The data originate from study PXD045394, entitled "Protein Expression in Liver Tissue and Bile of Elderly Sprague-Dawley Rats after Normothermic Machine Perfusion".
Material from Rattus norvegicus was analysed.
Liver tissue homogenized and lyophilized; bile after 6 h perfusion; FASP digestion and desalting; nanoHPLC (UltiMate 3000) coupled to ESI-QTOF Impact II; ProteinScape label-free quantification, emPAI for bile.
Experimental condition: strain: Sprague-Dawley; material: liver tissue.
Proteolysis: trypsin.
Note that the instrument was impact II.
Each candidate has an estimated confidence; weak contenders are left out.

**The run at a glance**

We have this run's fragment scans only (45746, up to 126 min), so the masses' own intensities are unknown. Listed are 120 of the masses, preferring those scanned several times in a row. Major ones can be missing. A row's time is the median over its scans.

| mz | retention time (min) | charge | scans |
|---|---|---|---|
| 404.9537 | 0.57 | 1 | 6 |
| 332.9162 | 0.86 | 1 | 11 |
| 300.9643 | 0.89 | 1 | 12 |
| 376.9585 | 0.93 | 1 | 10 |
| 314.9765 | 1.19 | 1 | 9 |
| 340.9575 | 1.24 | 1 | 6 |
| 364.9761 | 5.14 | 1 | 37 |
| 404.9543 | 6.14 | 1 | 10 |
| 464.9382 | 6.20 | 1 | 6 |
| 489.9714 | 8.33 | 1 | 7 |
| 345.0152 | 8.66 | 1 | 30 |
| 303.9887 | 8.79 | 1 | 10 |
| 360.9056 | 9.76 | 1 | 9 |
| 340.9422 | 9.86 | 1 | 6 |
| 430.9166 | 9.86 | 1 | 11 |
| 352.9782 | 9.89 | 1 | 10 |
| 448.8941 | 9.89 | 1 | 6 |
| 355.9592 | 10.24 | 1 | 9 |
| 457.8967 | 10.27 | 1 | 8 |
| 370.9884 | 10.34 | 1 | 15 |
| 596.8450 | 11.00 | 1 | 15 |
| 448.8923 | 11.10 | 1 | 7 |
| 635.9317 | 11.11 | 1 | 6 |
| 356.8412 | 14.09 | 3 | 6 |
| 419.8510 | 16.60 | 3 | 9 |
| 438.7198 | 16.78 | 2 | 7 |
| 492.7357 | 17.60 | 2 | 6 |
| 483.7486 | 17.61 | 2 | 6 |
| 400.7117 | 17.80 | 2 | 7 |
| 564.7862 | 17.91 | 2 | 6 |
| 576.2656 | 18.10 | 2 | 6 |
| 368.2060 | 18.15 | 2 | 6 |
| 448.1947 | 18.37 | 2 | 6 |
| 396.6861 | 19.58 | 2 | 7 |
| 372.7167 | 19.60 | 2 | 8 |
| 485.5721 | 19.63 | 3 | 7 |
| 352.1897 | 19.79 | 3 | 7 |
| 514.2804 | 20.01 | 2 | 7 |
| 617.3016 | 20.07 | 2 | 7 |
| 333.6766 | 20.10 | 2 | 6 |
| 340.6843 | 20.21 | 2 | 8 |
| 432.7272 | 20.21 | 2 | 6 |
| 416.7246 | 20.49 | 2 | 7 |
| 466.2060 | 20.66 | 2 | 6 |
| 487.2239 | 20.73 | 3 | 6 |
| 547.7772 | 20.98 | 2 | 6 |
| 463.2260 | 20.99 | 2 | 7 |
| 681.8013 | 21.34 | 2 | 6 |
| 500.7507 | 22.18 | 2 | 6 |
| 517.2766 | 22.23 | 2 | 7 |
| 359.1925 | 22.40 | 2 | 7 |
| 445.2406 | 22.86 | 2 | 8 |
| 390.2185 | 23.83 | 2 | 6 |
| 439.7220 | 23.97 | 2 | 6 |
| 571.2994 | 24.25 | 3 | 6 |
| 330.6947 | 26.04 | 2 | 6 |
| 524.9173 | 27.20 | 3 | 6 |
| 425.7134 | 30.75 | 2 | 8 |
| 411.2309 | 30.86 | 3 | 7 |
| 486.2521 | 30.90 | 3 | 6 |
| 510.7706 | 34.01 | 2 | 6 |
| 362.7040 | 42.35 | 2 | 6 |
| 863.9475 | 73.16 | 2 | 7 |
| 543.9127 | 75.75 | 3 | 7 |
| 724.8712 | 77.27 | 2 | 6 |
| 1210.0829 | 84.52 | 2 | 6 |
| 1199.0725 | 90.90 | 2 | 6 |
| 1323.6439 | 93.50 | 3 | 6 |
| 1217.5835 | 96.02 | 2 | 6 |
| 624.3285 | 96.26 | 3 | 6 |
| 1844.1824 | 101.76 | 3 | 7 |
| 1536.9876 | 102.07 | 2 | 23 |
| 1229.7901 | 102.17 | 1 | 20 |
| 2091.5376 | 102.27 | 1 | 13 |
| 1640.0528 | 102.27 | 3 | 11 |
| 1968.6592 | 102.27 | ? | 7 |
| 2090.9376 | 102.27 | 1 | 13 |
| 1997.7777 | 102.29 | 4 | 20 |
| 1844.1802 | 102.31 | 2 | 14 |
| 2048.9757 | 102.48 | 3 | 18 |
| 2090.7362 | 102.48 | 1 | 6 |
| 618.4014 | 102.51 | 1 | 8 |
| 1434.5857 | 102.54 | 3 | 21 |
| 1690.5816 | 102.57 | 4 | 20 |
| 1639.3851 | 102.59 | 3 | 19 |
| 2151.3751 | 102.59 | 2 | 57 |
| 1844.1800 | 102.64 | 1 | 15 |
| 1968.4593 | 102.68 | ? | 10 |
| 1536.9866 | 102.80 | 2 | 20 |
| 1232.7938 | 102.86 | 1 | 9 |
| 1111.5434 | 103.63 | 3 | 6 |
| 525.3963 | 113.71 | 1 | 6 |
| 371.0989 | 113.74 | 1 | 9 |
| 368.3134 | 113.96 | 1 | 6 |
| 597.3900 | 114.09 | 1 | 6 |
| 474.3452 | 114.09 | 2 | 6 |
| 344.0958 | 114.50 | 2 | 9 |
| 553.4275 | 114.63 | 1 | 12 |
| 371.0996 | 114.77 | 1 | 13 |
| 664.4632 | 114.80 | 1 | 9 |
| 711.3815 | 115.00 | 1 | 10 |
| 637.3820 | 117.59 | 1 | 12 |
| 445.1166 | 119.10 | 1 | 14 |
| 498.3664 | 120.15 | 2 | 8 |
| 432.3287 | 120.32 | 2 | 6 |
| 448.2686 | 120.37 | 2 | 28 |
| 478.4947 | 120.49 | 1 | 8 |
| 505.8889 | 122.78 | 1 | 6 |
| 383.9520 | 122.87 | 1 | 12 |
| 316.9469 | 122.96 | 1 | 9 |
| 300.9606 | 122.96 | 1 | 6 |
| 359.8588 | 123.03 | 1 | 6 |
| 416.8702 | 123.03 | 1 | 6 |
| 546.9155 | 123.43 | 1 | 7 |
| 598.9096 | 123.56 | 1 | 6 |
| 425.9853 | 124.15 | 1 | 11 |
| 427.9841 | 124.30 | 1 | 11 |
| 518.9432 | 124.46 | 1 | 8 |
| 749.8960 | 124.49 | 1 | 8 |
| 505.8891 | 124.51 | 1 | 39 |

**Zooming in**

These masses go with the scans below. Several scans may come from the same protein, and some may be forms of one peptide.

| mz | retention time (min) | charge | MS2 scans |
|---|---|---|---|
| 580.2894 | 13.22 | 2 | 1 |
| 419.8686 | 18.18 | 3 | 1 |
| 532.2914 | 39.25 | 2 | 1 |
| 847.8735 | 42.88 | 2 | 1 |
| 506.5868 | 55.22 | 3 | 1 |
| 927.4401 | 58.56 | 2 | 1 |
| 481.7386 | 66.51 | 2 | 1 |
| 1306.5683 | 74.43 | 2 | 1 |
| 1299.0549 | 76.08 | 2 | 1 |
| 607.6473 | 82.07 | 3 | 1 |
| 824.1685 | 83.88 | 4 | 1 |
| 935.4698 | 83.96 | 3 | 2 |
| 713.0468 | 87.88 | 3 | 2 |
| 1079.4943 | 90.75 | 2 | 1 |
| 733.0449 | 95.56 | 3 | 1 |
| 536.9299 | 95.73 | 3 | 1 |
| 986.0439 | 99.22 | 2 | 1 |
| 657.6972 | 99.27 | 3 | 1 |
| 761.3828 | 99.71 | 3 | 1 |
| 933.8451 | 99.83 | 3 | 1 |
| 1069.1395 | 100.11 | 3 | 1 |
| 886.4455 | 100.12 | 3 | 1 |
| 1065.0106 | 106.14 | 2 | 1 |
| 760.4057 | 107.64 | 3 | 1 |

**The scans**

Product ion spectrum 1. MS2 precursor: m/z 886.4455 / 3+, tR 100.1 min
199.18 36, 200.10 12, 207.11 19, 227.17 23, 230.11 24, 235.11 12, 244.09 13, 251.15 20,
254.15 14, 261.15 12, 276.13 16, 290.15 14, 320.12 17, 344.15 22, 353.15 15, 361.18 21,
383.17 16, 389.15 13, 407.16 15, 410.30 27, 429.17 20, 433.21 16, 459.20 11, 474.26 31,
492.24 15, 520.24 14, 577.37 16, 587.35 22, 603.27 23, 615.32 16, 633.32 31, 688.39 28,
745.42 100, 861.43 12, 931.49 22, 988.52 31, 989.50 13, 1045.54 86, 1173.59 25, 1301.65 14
Best candidate: LLFGDSITQFSFQQGGWGTLLADR
Conf.: 0.99
Also possible: none close
Fragment ions:
m/z 199.18: a2+
m/z 227.17: b2+
m/z 230.11: int. TQ
m/z 276.13: int. QF
m/z 290.15: y2+
m/z 320.12: int. FGD
m/z 344.15: y3-NH3+
m/z 361.18: y3+
m/z 407.16: int. FGDS
m/z 433.21: int. LFGD
m/z 474.26: y4+
m/z 587.35: y5+
m/z 615.32: b6-H2O+
m/z 633.32: b6+
m/z 688.39: y6+
m/z 745.42: y7+
m/z 931.49: y8+
m/z 988.52: y9+
m/z 1045.54: y10+
m/z 1173.59: y11+
m/z 1301.65: y12+

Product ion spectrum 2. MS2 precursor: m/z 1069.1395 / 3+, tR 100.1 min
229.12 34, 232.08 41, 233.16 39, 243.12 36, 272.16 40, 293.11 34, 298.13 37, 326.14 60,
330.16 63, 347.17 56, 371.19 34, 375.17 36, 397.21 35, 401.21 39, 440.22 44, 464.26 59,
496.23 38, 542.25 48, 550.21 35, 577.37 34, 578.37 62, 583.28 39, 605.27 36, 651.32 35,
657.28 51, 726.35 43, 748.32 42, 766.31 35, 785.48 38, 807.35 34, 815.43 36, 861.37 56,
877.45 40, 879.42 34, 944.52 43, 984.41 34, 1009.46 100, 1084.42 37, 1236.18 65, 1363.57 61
Best candidate: HNIVLDEGMMESLMELPEQFNYGMYSK
Conf.: 0.60
Also possible: something else - 0.40
Fragment ions:
m/z 397.21: y3+
m/z 464.26: b4+
m/z 496.23: b9-H2O++
m/z 726.35: b13-H2O++
m/z 748.32: y6+
m/z 1009.46: b9+

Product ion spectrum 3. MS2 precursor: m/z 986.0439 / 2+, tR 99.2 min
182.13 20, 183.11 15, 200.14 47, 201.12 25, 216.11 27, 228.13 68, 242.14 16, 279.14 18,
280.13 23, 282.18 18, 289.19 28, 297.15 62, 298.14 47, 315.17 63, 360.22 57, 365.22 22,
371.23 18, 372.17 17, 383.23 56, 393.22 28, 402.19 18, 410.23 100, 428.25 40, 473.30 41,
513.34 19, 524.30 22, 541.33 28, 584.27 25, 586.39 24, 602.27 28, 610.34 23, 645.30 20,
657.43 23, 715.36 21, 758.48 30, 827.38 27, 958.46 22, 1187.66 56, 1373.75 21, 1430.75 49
Best candidate: QVSLLGWSDGGITALIAAAK
Conf.: 0.99
Also possible: none close
Fragment ions:
m/z 200.14: a2+
m/z 201.12: y2-NH3+
m/z 228.13: b2+
m/z 289.19: y3+
m/z 297.15: b3-H2O+
m/z 298.14: b3-NH3+
m/z 315.17: b3+
m/z 360.22: y4+
m/z 371.23: int. SLLG
m/z 428.25: b4+
m/z 473.30: y5+
m/z 513.34: a5+
m/z 524.30: b5-NH3+
m/z 541.33: b5+
m/z 586.39: y6+
m/z 657.43: y7+
m/z 758.48: y8+
m/z 1187.66: y13+
m/z 1373.75: y14+
m/z 1430.75: y15+

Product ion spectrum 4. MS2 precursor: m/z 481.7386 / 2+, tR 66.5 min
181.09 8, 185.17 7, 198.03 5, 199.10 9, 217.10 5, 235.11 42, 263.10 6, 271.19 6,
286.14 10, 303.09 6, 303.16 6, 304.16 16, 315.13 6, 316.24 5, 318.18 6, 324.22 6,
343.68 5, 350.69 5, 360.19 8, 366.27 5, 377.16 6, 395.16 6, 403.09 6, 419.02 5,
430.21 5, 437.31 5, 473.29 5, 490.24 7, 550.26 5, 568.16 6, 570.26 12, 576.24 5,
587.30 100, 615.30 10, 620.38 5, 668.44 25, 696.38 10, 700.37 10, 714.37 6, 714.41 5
Best candidate: DFLPWER
Conf.: 0.90
Also possible: none close
Fragment ions:
m/z 235.11: a2+
m/z 263.10: b2+
m/z 304.16: y2+
m/z 350.69: y5++
m/z 490.24: y3+
m/z 570.26: y4-NH3+
m/z 587.30: y4+
m/z 700.37: y5+

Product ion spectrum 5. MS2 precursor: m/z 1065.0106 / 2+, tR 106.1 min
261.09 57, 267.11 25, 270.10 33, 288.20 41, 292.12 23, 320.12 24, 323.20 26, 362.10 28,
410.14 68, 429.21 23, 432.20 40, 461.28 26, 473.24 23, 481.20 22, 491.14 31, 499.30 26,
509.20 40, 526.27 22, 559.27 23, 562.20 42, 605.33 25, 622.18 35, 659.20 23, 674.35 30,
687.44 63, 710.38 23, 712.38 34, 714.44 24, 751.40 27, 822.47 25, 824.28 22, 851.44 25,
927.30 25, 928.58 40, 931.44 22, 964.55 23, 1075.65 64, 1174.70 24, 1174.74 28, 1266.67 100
Best candidate: MEMDDFGEVFQIILNTVK
Conf.: 0.90
Also possible: none close
Fragment ions:
m/z 261.09: b2+
m/z 320.12: int. DFG
m/z 491.14: int. EMDD
m/z 622.18: b5+
m/z 687.44: y6+
m/z 928.58: y8+
m/z 1075.65: y9+
m/z 1174.70: y10+

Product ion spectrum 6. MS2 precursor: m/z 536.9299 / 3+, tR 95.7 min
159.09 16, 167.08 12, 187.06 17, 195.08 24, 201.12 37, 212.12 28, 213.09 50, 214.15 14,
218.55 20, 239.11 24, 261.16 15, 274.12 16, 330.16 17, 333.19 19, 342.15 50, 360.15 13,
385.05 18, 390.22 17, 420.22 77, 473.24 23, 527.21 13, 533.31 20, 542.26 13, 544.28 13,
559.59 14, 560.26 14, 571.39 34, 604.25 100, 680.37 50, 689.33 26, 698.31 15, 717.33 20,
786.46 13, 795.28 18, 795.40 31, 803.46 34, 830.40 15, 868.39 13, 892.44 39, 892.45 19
Best candidate: GHFFDLPDFLSWK
Conf.: 0.99
Also possible: none close
Fragment ions:
m/z 159.09: Imm-W
m/z 195.08: b2+
m/z 333.19: y2+
m/z 360.15: int. PDF
m/z 420.22: y3+
m/z 473.24: int. FDLP
m/z 533.31: y4+
m/z 604.25: b5+
m/z 680.37: y5+
m/z 689.33: a6+
m/z 717.33: b6+
m/z 795.40: y6+
m/z 892.45: y7+

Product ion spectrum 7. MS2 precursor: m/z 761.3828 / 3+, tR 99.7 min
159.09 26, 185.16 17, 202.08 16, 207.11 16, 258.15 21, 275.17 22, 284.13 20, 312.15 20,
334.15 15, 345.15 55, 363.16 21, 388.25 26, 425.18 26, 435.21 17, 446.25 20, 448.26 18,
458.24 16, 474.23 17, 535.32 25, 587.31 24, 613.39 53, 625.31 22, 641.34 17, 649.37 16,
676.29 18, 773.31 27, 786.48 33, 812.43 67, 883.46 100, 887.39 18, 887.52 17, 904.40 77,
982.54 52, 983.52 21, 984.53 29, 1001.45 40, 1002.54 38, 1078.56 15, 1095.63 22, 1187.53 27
Best candidate: LPYNVSDDPWLVAYNFLQK
Conf.: 0.99
Also possible: none close
Fragment ions:
m/z 159.09: Imm-W
m/z 258.15: y2-NH3+
m/z 275.17: y2+
m/z 388.25: y3+
m/z 425.18: int. YNF
m/z 474.23: int. PYNV
m/z 535.32: y4+
m/z 587.31: b5+
m/z 649.37: y5+
m/z 676.29: int. PYNVSD
m/z 812.43: y6+
m/z 883.46: y7+
m/z 887.39: b8-NH3+
m/z 904.40: b8+
m/z 982.54: y8+
m/z 1001.45: b9+
m/z 1095.63: y9+
m/z 1187.53: b10+

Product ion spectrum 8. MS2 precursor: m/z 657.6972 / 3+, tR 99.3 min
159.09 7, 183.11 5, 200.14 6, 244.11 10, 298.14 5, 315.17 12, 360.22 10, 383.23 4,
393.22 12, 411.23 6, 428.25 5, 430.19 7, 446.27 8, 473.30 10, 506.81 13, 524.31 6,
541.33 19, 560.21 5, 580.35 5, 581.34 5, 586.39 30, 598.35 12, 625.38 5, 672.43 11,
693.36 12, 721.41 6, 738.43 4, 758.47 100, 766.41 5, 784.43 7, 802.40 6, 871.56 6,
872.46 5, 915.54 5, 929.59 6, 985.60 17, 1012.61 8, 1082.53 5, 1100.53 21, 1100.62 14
Same neutral mass as scan 3, in a different charge state and at about the same time. Recurring here: scan 3's b3+, b4+, b5+, y4+, y6+ and y8+.
Best candidate: QVSLLGWSDGGITALIAAAK
Conf.: 0.99
Also possible: none close
Fragment ions:
m/z 200.14: a2+
m/z 244.11: int. GW
m/z 298.14: b3-NH3+
m/z 315.17: b3+
m/z 360.22: y4+
m/z 411.23: b4-NH3+
m/z 428.25: b4+
m/z 524.31: b5-NH3+
m/z 541.33: b5+
m/z 580.35: b6-H2O+
m/z 581.34: b6-NH3+
m/z 586.39: y6+
m/z 598.35: b6+
m/z 758.47: y8+
m/z 784.43: b7+
m/z 871.56: y9+
m/z 985.60: y11+
m/z 1082.53: b11-H2O+
m/z 1100.53: b11+
m/z 1100.62: y12+

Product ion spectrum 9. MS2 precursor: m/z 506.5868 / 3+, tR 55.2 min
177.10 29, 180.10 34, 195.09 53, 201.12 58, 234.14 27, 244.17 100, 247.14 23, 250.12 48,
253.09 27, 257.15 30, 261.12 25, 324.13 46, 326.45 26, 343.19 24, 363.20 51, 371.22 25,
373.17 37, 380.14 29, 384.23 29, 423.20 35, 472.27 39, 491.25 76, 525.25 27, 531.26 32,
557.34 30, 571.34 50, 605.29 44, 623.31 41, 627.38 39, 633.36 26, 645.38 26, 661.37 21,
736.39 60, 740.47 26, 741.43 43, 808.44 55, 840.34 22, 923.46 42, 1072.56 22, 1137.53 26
Best candidate: MNVLHDFGIQSTR
Conf.: 0.90
Also possible: none close
Fragment ions:
m/z 363.20: y3+
m/z 491.25: y4+
m/z 661.37: y6+
m/z 808.44: y7+
m/z 923.46: y8+

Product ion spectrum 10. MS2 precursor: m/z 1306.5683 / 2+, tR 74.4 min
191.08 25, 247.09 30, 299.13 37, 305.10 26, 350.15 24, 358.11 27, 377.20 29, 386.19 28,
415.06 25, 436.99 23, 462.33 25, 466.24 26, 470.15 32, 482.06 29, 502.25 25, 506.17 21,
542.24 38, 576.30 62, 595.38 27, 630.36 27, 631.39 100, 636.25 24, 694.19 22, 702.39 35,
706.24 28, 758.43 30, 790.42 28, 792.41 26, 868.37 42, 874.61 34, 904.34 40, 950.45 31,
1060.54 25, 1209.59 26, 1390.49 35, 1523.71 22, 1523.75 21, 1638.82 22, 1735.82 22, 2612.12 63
Best candidate: [+42.0106]-MMSGGDQEPDHYYVGIDVGTGSVR
Conf.: 0.60
Also possible: something else - 0.40
Fragment ions:
m/z 305.10: b2+
m/z 506.17: b5+
m/z 576.30: y6+
m/z 1390.49: b12+

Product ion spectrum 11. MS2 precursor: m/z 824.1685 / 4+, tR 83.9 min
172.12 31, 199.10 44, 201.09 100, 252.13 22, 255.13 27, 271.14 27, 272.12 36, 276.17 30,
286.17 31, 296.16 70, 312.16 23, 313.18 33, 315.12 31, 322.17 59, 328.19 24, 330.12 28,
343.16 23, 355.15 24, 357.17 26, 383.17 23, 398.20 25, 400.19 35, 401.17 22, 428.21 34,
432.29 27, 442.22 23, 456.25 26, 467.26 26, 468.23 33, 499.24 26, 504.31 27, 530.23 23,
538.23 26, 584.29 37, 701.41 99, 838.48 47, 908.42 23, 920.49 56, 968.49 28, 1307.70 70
Best candidate: EALQAAEAGADLVMLDNFKPEELHPTAATLK
Conf.: 0.60
Also possible: something else - 0.40
Fragment ions:
m/z 172.12: y3-H2O++
m/z 201.09: b2+
m/z 272.12: int. AAE
m/z 296.16: b3-H2O+
m/z 343.16: int. LDN
m/z 400.19: int. QAAE
m/z 432.29: y4+
m/z 442.22: b4+
m/z 701.41: y7+
m/z 838.48: y8+

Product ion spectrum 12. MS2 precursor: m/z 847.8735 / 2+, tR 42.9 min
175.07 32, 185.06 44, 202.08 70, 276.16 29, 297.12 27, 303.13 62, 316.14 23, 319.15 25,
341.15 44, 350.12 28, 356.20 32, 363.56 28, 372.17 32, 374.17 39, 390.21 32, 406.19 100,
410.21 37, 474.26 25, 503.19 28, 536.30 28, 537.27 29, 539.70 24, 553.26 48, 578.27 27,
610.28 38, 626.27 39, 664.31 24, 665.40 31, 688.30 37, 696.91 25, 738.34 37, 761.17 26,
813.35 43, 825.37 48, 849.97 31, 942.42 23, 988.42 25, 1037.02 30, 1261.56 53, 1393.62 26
Best candidate: SNTMSSVYSQGFSGDK
Conf.: 0.90
Also possible: none close
Fragment ions:
m/z 185.06: b2-NH3+
m/z 303.13: b3+
m/z 406.19: y4+
m/z 503.19: b5-H2O+
m/z 553.26: y5+
m/z 610.28: y6+
m/z 688.30: y13-NH3++
m/z 738.34: y7+
m/z 825.37: y8+
m/z 988.42: y9+
m/z 1261.56: y12+

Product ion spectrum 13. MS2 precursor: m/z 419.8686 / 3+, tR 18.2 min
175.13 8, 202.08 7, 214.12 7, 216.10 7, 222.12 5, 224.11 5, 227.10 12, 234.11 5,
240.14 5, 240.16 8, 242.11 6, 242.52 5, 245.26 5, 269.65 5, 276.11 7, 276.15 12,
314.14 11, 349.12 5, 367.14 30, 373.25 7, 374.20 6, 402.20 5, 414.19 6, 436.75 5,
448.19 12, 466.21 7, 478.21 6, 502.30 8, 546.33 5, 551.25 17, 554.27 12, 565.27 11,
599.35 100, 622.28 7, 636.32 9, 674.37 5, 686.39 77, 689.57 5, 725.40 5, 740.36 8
Best candidate: DNHVVAAGSMEK
Conf.: 0.99
Also possible: none close
Fragment ions:
m/z 202.08: a2+
m/z 276.15: y2+
m/z 349.12: b3-H2O+
m/z 367.14: b3+
m/z 414.19: prec-NH3+++
m/z 448.19: b4-H2O+
m/z 466.21: b4+
m/z 551.25: y5+
m/z 565.27: b5+
m/z 622.28: y6+
m/z 636.32: b6+

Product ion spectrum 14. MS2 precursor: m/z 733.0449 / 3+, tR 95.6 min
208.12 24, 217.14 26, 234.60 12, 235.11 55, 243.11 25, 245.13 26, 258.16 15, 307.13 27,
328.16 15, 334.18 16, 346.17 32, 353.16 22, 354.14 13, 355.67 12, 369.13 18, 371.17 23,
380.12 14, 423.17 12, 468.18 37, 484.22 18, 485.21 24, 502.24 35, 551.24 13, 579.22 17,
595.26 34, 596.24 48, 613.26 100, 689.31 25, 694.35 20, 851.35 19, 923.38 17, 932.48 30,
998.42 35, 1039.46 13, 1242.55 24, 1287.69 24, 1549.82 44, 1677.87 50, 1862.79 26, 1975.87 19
Best candidate: AYVWQYVPFRDWILQGR
Conf.: 0.90
Also possible: none close
Fragment ions:
m/z 235.11: b2+
m/z 334.18: b3+
m/z 502.24: b4-H2O+
m/z 932.48: y14++
m/z 1287.69: y10+
m/z 1549.82: y12+
m/z 1677.87: y13+

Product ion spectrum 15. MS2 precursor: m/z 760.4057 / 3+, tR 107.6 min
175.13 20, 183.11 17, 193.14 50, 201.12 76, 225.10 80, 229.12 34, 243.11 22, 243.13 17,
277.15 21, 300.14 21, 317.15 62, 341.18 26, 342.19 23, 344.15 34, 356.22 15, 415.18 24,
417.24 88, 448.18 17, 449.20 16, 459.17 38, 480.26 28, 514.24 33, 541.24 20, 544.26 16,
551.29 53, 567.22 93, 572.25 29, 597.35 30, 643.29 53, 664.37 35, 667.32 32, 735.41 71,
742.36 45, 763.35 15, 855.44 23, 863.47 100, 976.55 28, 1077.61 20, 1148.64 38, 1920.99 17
Best candidate: DLDDLAVLYLATIQAIAFGTR
Conf.: 0.90
Also possible: none close
Fragment ions:
m/z 201.12: a2+
m/z 229.12: b2+
m/z 277.15: int. LY
m/z 344.15: b3+
m/z 415.18: int. DDLA
m/z 459.17: b4+
m/z 480.26: y4+
m/z 544.26: a5+
m/z 551.29: y5+
m/z 572.25: b5+
m/z 643.29: b6+
m/z 664.37: y6+
m/z 735.41: y7+
m/z 742.36: b7+
m/z 855.44: b8+
m/z 863.47: y8+
m/z 976.55: y9+
m/z 1077.61: y10+
m/z 1148.64: y11+

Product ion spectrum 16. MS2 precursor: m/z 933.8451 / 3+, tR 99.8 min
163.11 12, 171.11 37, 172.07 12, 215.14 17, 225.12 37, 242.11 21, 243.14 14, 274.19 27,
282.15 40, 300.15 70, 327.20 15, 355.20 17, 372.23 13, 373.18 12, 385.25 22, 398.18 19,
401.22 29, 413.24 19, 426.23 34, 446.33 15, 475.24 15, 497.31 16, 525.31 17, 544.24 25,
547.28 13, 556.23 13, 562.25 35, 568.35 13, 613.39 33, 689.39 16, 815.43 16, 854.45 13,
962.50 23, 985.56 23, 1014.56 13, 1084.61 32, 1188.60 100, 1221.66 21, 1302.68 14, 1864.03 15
Best candidate: ELGLPSGIAVAASLIDAHAGGLGVIGADVR
Conf.: 0.60
Also possible: something else - 0.40
Fragment ions:
m/z 225.12: b2-H2O+
m/z 242.11: int. PSG
m/z 274.19: y2+
m/z 282.15: b3-H2O+
m/z 300.15: b3+
m/z 327.20: int. GLGV
m/z 355.20: int. GLPS
m/z 385.25: a4+
m/z 413.24: b4+
m/z 1084.61: y12+
m/z 1221.66: y13+

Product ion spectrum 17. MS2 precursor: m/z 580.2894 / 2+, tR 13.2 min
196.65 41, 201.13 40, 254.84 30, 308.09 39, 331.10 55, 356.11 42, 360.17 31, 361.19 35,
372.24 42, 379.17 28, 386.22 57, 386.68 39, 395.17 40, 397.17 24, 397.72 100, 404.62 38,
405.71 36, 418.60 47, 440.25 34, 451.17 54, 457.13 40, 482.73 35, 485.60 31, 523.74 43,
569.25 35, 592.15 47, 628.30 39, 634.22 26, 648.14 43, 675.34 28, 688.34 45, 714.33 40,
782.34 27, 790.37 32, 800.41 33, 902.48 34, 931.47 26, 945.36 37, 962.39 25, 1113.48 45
Best candidate: none found

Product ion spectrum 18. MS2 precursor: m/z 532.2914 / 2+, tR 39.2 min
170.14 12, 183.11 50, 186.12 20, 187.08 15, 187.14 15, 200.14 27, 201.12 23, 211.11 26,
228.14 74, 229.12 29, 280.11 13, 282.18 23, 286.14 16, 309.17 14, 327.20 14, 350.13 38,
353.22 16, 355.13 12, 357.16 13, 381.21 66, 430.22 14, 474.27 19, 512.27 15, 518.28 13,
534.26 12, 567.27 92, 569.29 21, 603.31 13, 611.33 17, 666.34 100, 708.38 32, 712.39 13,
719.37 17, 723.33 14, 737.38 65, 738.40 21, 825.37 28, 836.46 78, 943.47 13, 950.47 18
Best candidate: LNVAVGEYAK
Conf.: 0.99
Also possible: none close
Fragment ions:
m/z 200.14: a2+
m/z 211.11: b2-NH3+
m/z 228.14: b2+
m/z 286.14: int. VGE
m/z 327.20: b3+
m/z 350.13: int. GEY
m/z 381.21: y3+
m/z 567.27: y5+
m/z 666.34: y6+
m/z 719.37: y7-H2O+
m/z 737.38: y7+
m/z 836.46: y8+

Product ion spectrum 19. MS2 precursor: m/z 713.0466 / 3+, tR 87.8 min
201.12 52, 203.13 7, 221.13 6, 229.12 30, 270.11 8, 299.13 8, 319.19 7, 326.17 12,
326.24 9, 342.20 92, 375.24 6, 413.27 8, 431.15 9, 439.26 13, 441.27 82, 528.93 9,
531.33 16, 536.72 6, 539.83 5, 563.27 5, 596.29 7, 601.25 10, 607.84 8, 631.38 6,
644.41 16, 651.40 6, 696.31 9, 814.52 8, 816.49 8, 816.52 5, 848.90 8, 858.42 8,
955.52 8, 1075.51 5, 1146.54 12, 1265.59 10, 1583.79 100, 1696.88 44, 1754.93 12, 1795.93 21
Best candidate: DILVLPLDLADTSSHDIATK
Conf.: 0.90
Also possible: none close
Fragment ions:
m/z 201.12: a2+
m/z 229.12: b2+
m/z 319.19: y3+
m/z 326.24: int. ILV
m/z 342.20: b3+
m/z 413.27: a4+
m/z 439.26: int. LPLD
m/z 441.27: b4+
m/z 651.40: b6+
m/z 858.42: y8+
m/z 1583.79: y15+
m/z 1696.88: y16+
m/z 1795.93: y17+

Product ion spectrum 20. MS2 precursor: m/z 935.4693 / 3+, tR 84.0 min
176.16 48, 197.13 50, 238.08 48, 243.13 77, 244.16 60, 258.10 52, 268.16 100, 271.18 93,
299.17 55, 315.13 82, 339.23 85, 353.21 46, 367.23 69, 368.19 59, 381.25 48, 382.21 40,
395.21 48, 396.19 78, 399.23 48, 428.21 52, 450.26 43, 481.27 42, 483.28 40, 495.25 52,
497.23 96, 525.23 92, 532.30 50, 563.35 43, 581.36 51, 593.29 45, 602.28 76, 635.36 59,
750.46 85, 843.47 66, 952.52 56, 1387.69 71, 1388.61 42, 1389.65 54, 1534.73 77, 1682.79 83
Best candidate: GAGLENPVAVTIFFGANDSTLKDENPK
Conf.: 0.60
Also possible: something else - 0.40
Fragment ions:
m/z 244.16: y2+
m/z 271.18: a4+
m/z 299.17: b4+
m/z 428.21: b5+
m/z 525.23: b6-NH3+
m/z 602.28: y5+
m/z 843.47: y7+
m/z 1682.79: y15+

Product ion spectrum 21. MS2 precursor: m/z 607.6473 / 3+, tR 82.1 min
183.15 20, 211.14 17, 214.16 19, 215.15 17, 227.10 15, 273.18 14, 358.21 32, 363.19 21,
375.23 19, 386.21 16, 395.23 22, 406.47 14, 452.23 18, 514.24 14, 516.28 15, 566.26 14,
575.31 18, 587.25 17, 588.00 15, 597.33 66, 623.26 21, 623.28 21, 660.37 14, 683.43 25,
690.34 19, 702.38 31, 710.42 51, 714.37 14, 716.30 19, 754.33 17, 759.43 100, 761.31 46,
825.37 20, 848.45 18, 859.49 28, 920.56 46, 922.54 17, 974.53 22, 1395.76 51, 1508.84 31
Best candidate: TRLPEIPLFMMETSR
Conf.: 0.90
Also possible: none close
Fragment ions:
m/z 363.19: y3+
m/z 395.23: b7-H2O++
m/z 597.33: b5+
m/z 623.28: y5+
m/z 710.42: b6+
m/z 754.33: y6+
m/z 920.56: b8+

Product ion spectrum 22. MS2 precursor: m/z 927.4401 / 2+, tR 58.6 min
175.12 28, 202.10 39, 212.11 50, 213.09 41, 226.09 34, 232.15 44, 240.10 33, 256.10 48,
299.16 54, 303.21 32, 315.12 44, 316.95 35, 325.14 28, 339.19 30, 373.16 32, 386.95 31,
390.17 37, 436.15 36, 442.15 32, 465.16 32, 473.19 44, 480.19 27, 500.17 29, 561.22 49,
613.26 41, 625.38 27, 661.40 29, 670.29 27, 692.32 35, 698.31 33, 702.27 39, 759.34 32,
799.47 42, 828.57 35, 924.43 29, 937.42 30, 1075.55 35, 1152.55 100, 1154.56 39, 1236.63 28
Best candidate: DVEETKPELSLLGDGDH
Conf.: 0.90
Also possible: none close
Fragment ions:
m/z 473.19: b4+
m/z 500.17: y5+
m/z 613.26: y6+
m/z 1152.55: y11+

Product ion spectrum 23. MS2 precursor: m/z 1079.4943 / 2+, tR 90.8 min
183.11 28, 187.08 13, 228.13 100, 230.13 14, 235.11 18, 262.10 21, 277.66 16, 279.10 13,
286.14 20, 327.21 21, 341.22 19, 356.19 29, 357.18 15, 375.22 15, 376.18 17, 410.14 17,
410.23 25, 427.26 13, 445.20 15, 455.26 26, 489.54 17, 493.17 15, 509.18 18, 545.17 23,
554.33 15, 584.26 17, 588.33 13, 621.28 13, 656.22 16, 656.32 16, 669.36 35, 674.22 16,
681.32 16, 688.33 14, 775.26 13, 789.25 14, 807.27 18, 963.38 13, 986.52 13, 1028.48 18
Best candidate: VQLNVFDEQGDEDFFDLK
Conf.: 0.90
Also possible: none close
Fragment ions:
m/z 228.13: b2+
m/z 341.22: b3+
m/z 356.19: int. QLN
m/z 375.22: y3+
m/z 427.26: a4+
m/z 455.26: b4+
m/z 554.33: b5+
m/z 669.36: y5+

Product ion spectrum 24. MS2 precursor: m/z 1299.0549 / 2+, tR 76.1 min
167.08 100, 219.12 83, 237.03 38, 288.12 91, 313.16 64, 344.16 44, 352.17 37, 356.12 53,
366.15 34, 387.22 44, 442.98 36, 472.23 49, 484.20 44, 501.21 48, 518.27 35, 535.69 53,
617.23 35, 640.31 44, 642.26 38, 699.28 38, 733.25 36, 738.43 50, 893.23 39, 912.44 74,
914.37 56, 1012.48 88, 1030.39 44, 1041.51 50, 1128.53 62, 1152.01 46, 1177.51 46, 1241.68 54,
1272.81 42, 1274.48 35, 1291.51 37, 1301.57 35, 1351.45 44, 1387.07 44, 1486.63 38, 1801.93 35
Best candidate: YMPGSAGMDTTMAGVDPFTGNSAYR
Conf.: 0.60
Also possible: something else - 0.40
Fragment ions:
m/z 1012.48: y9+
m/z 1152.01: y23++

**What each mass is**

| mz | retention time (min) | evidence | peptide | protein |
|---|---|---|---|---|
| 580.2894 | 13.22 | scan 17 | no label | - |
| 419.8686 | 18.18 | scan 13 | DNHVVAAGSMEK | Qprt |
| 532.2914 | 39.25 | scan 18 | LNVAVGEYAK | Iah1 |
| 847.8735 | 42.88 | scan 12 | SNTMSSVYSQGFSGDK | Itga2b |
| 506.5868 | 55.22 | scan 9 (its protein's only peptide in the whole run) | MNVLHDFGIQSTR | G6pc1 (rests on one peptide) |
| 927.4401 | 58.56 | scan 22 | DVEETKPELSLLGDGDH | Iah1 |
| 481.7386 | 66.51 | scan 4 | DFLPWER | Enpep |
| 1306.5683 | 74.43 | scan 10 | [+42.0106]-MMSGGDQEPDHYYVGIDVGTGSVR (uncertain) | Fggy, if the peptide is right |
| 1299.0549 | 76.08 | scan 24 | YMPGSAGMDTTMAGVDPFTGNSAYR (uncertain) | Plaa, if the peptide is right |
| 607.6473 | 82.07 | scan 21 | TRLPEIPLFMMETSR | a variant or close relative of Dhrs7l1 |
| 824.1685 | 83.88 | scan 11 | EALQAAEAGADLVMLDNFKPEELHPTAATLK (uncertain) | Qprt, if the peptide is right |
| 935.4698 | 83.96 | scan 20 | GAGLENPVAVTIFFGANDSTLKDENPK (uncertain) | Iah1, if the peptide is right |
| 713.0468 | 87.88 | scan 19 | DILVLPLDLADTSSHDIATK | Dhrs7l1 |
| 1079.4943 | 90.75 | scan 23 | VQLNVFDEQGDEDFFDLK | Diaph1 |
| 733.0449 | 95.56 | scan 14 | AYVWQYVPFRDWILQGR | Dhrs7l1 |
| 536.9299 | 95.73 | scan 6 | GHFFDLPDFLSWK | Fggy |
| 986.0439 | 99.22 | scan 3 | QVSLLGWSDGGITALIAAAK | Bphl |
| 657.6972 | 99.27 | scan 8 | QVSLLGWSDGGITALIAAAK | Bphl |
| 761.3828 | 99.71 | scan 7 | LPYNVSDDPWLVAYNFLQK | Plaa |
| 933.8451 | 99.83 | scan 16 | ELGLPSGIAVAASLIDAHAGGLGVIGADVR (uncertain) | Fggy, if the peptide is right |
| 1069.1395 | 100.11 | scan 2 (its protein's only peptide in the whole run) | HNIVLDEGMMESLMELPEQFNYGMYSK (uncertain) | C8a, if the peptide is right (rests on one peptide) |
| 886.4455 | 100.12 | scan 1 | LLFGDSITQFSFQQGGWGTLLADR | Iah1 |
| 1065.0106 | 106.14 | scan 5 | MEMDDFGEVFQIILNTVK | Diaph1 |
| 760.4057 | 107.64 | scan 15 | DLDDLAVLYLATIQAIAFGTR | Fggy |

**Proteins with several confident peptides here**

- Scans 1, 18 and 22: 3 peptides of Isoamyl acetate-hydrolyzing esterase 1 homolog (Iah1, Q711G3). These scans cover residues 19-42, 155-164 and 233-249 of its 249 residues. Scan 20 may belong here too.
- Scans 5 and 23: 2 peptides of Protein diaphanous homolog 1 (Diaph1, F1M775). These scans cover residues 360-377 and 385-402 of its 1265 residues.
- Scans 6 and 15: 2 peptides of FGGY carbohydrate kinase domain-containing protein (Fggy, F1LSP9). These scans cover residues 197-209 and 447-467 of its 582 residues. Scans 10 and 16 may belong here too.
- Scans 14, 19 and 21: 3 peptides of Dehydrogenase/reductase (SDR family) member 7 (Dhrs7l1, Q6I7R1) or of its close relatives.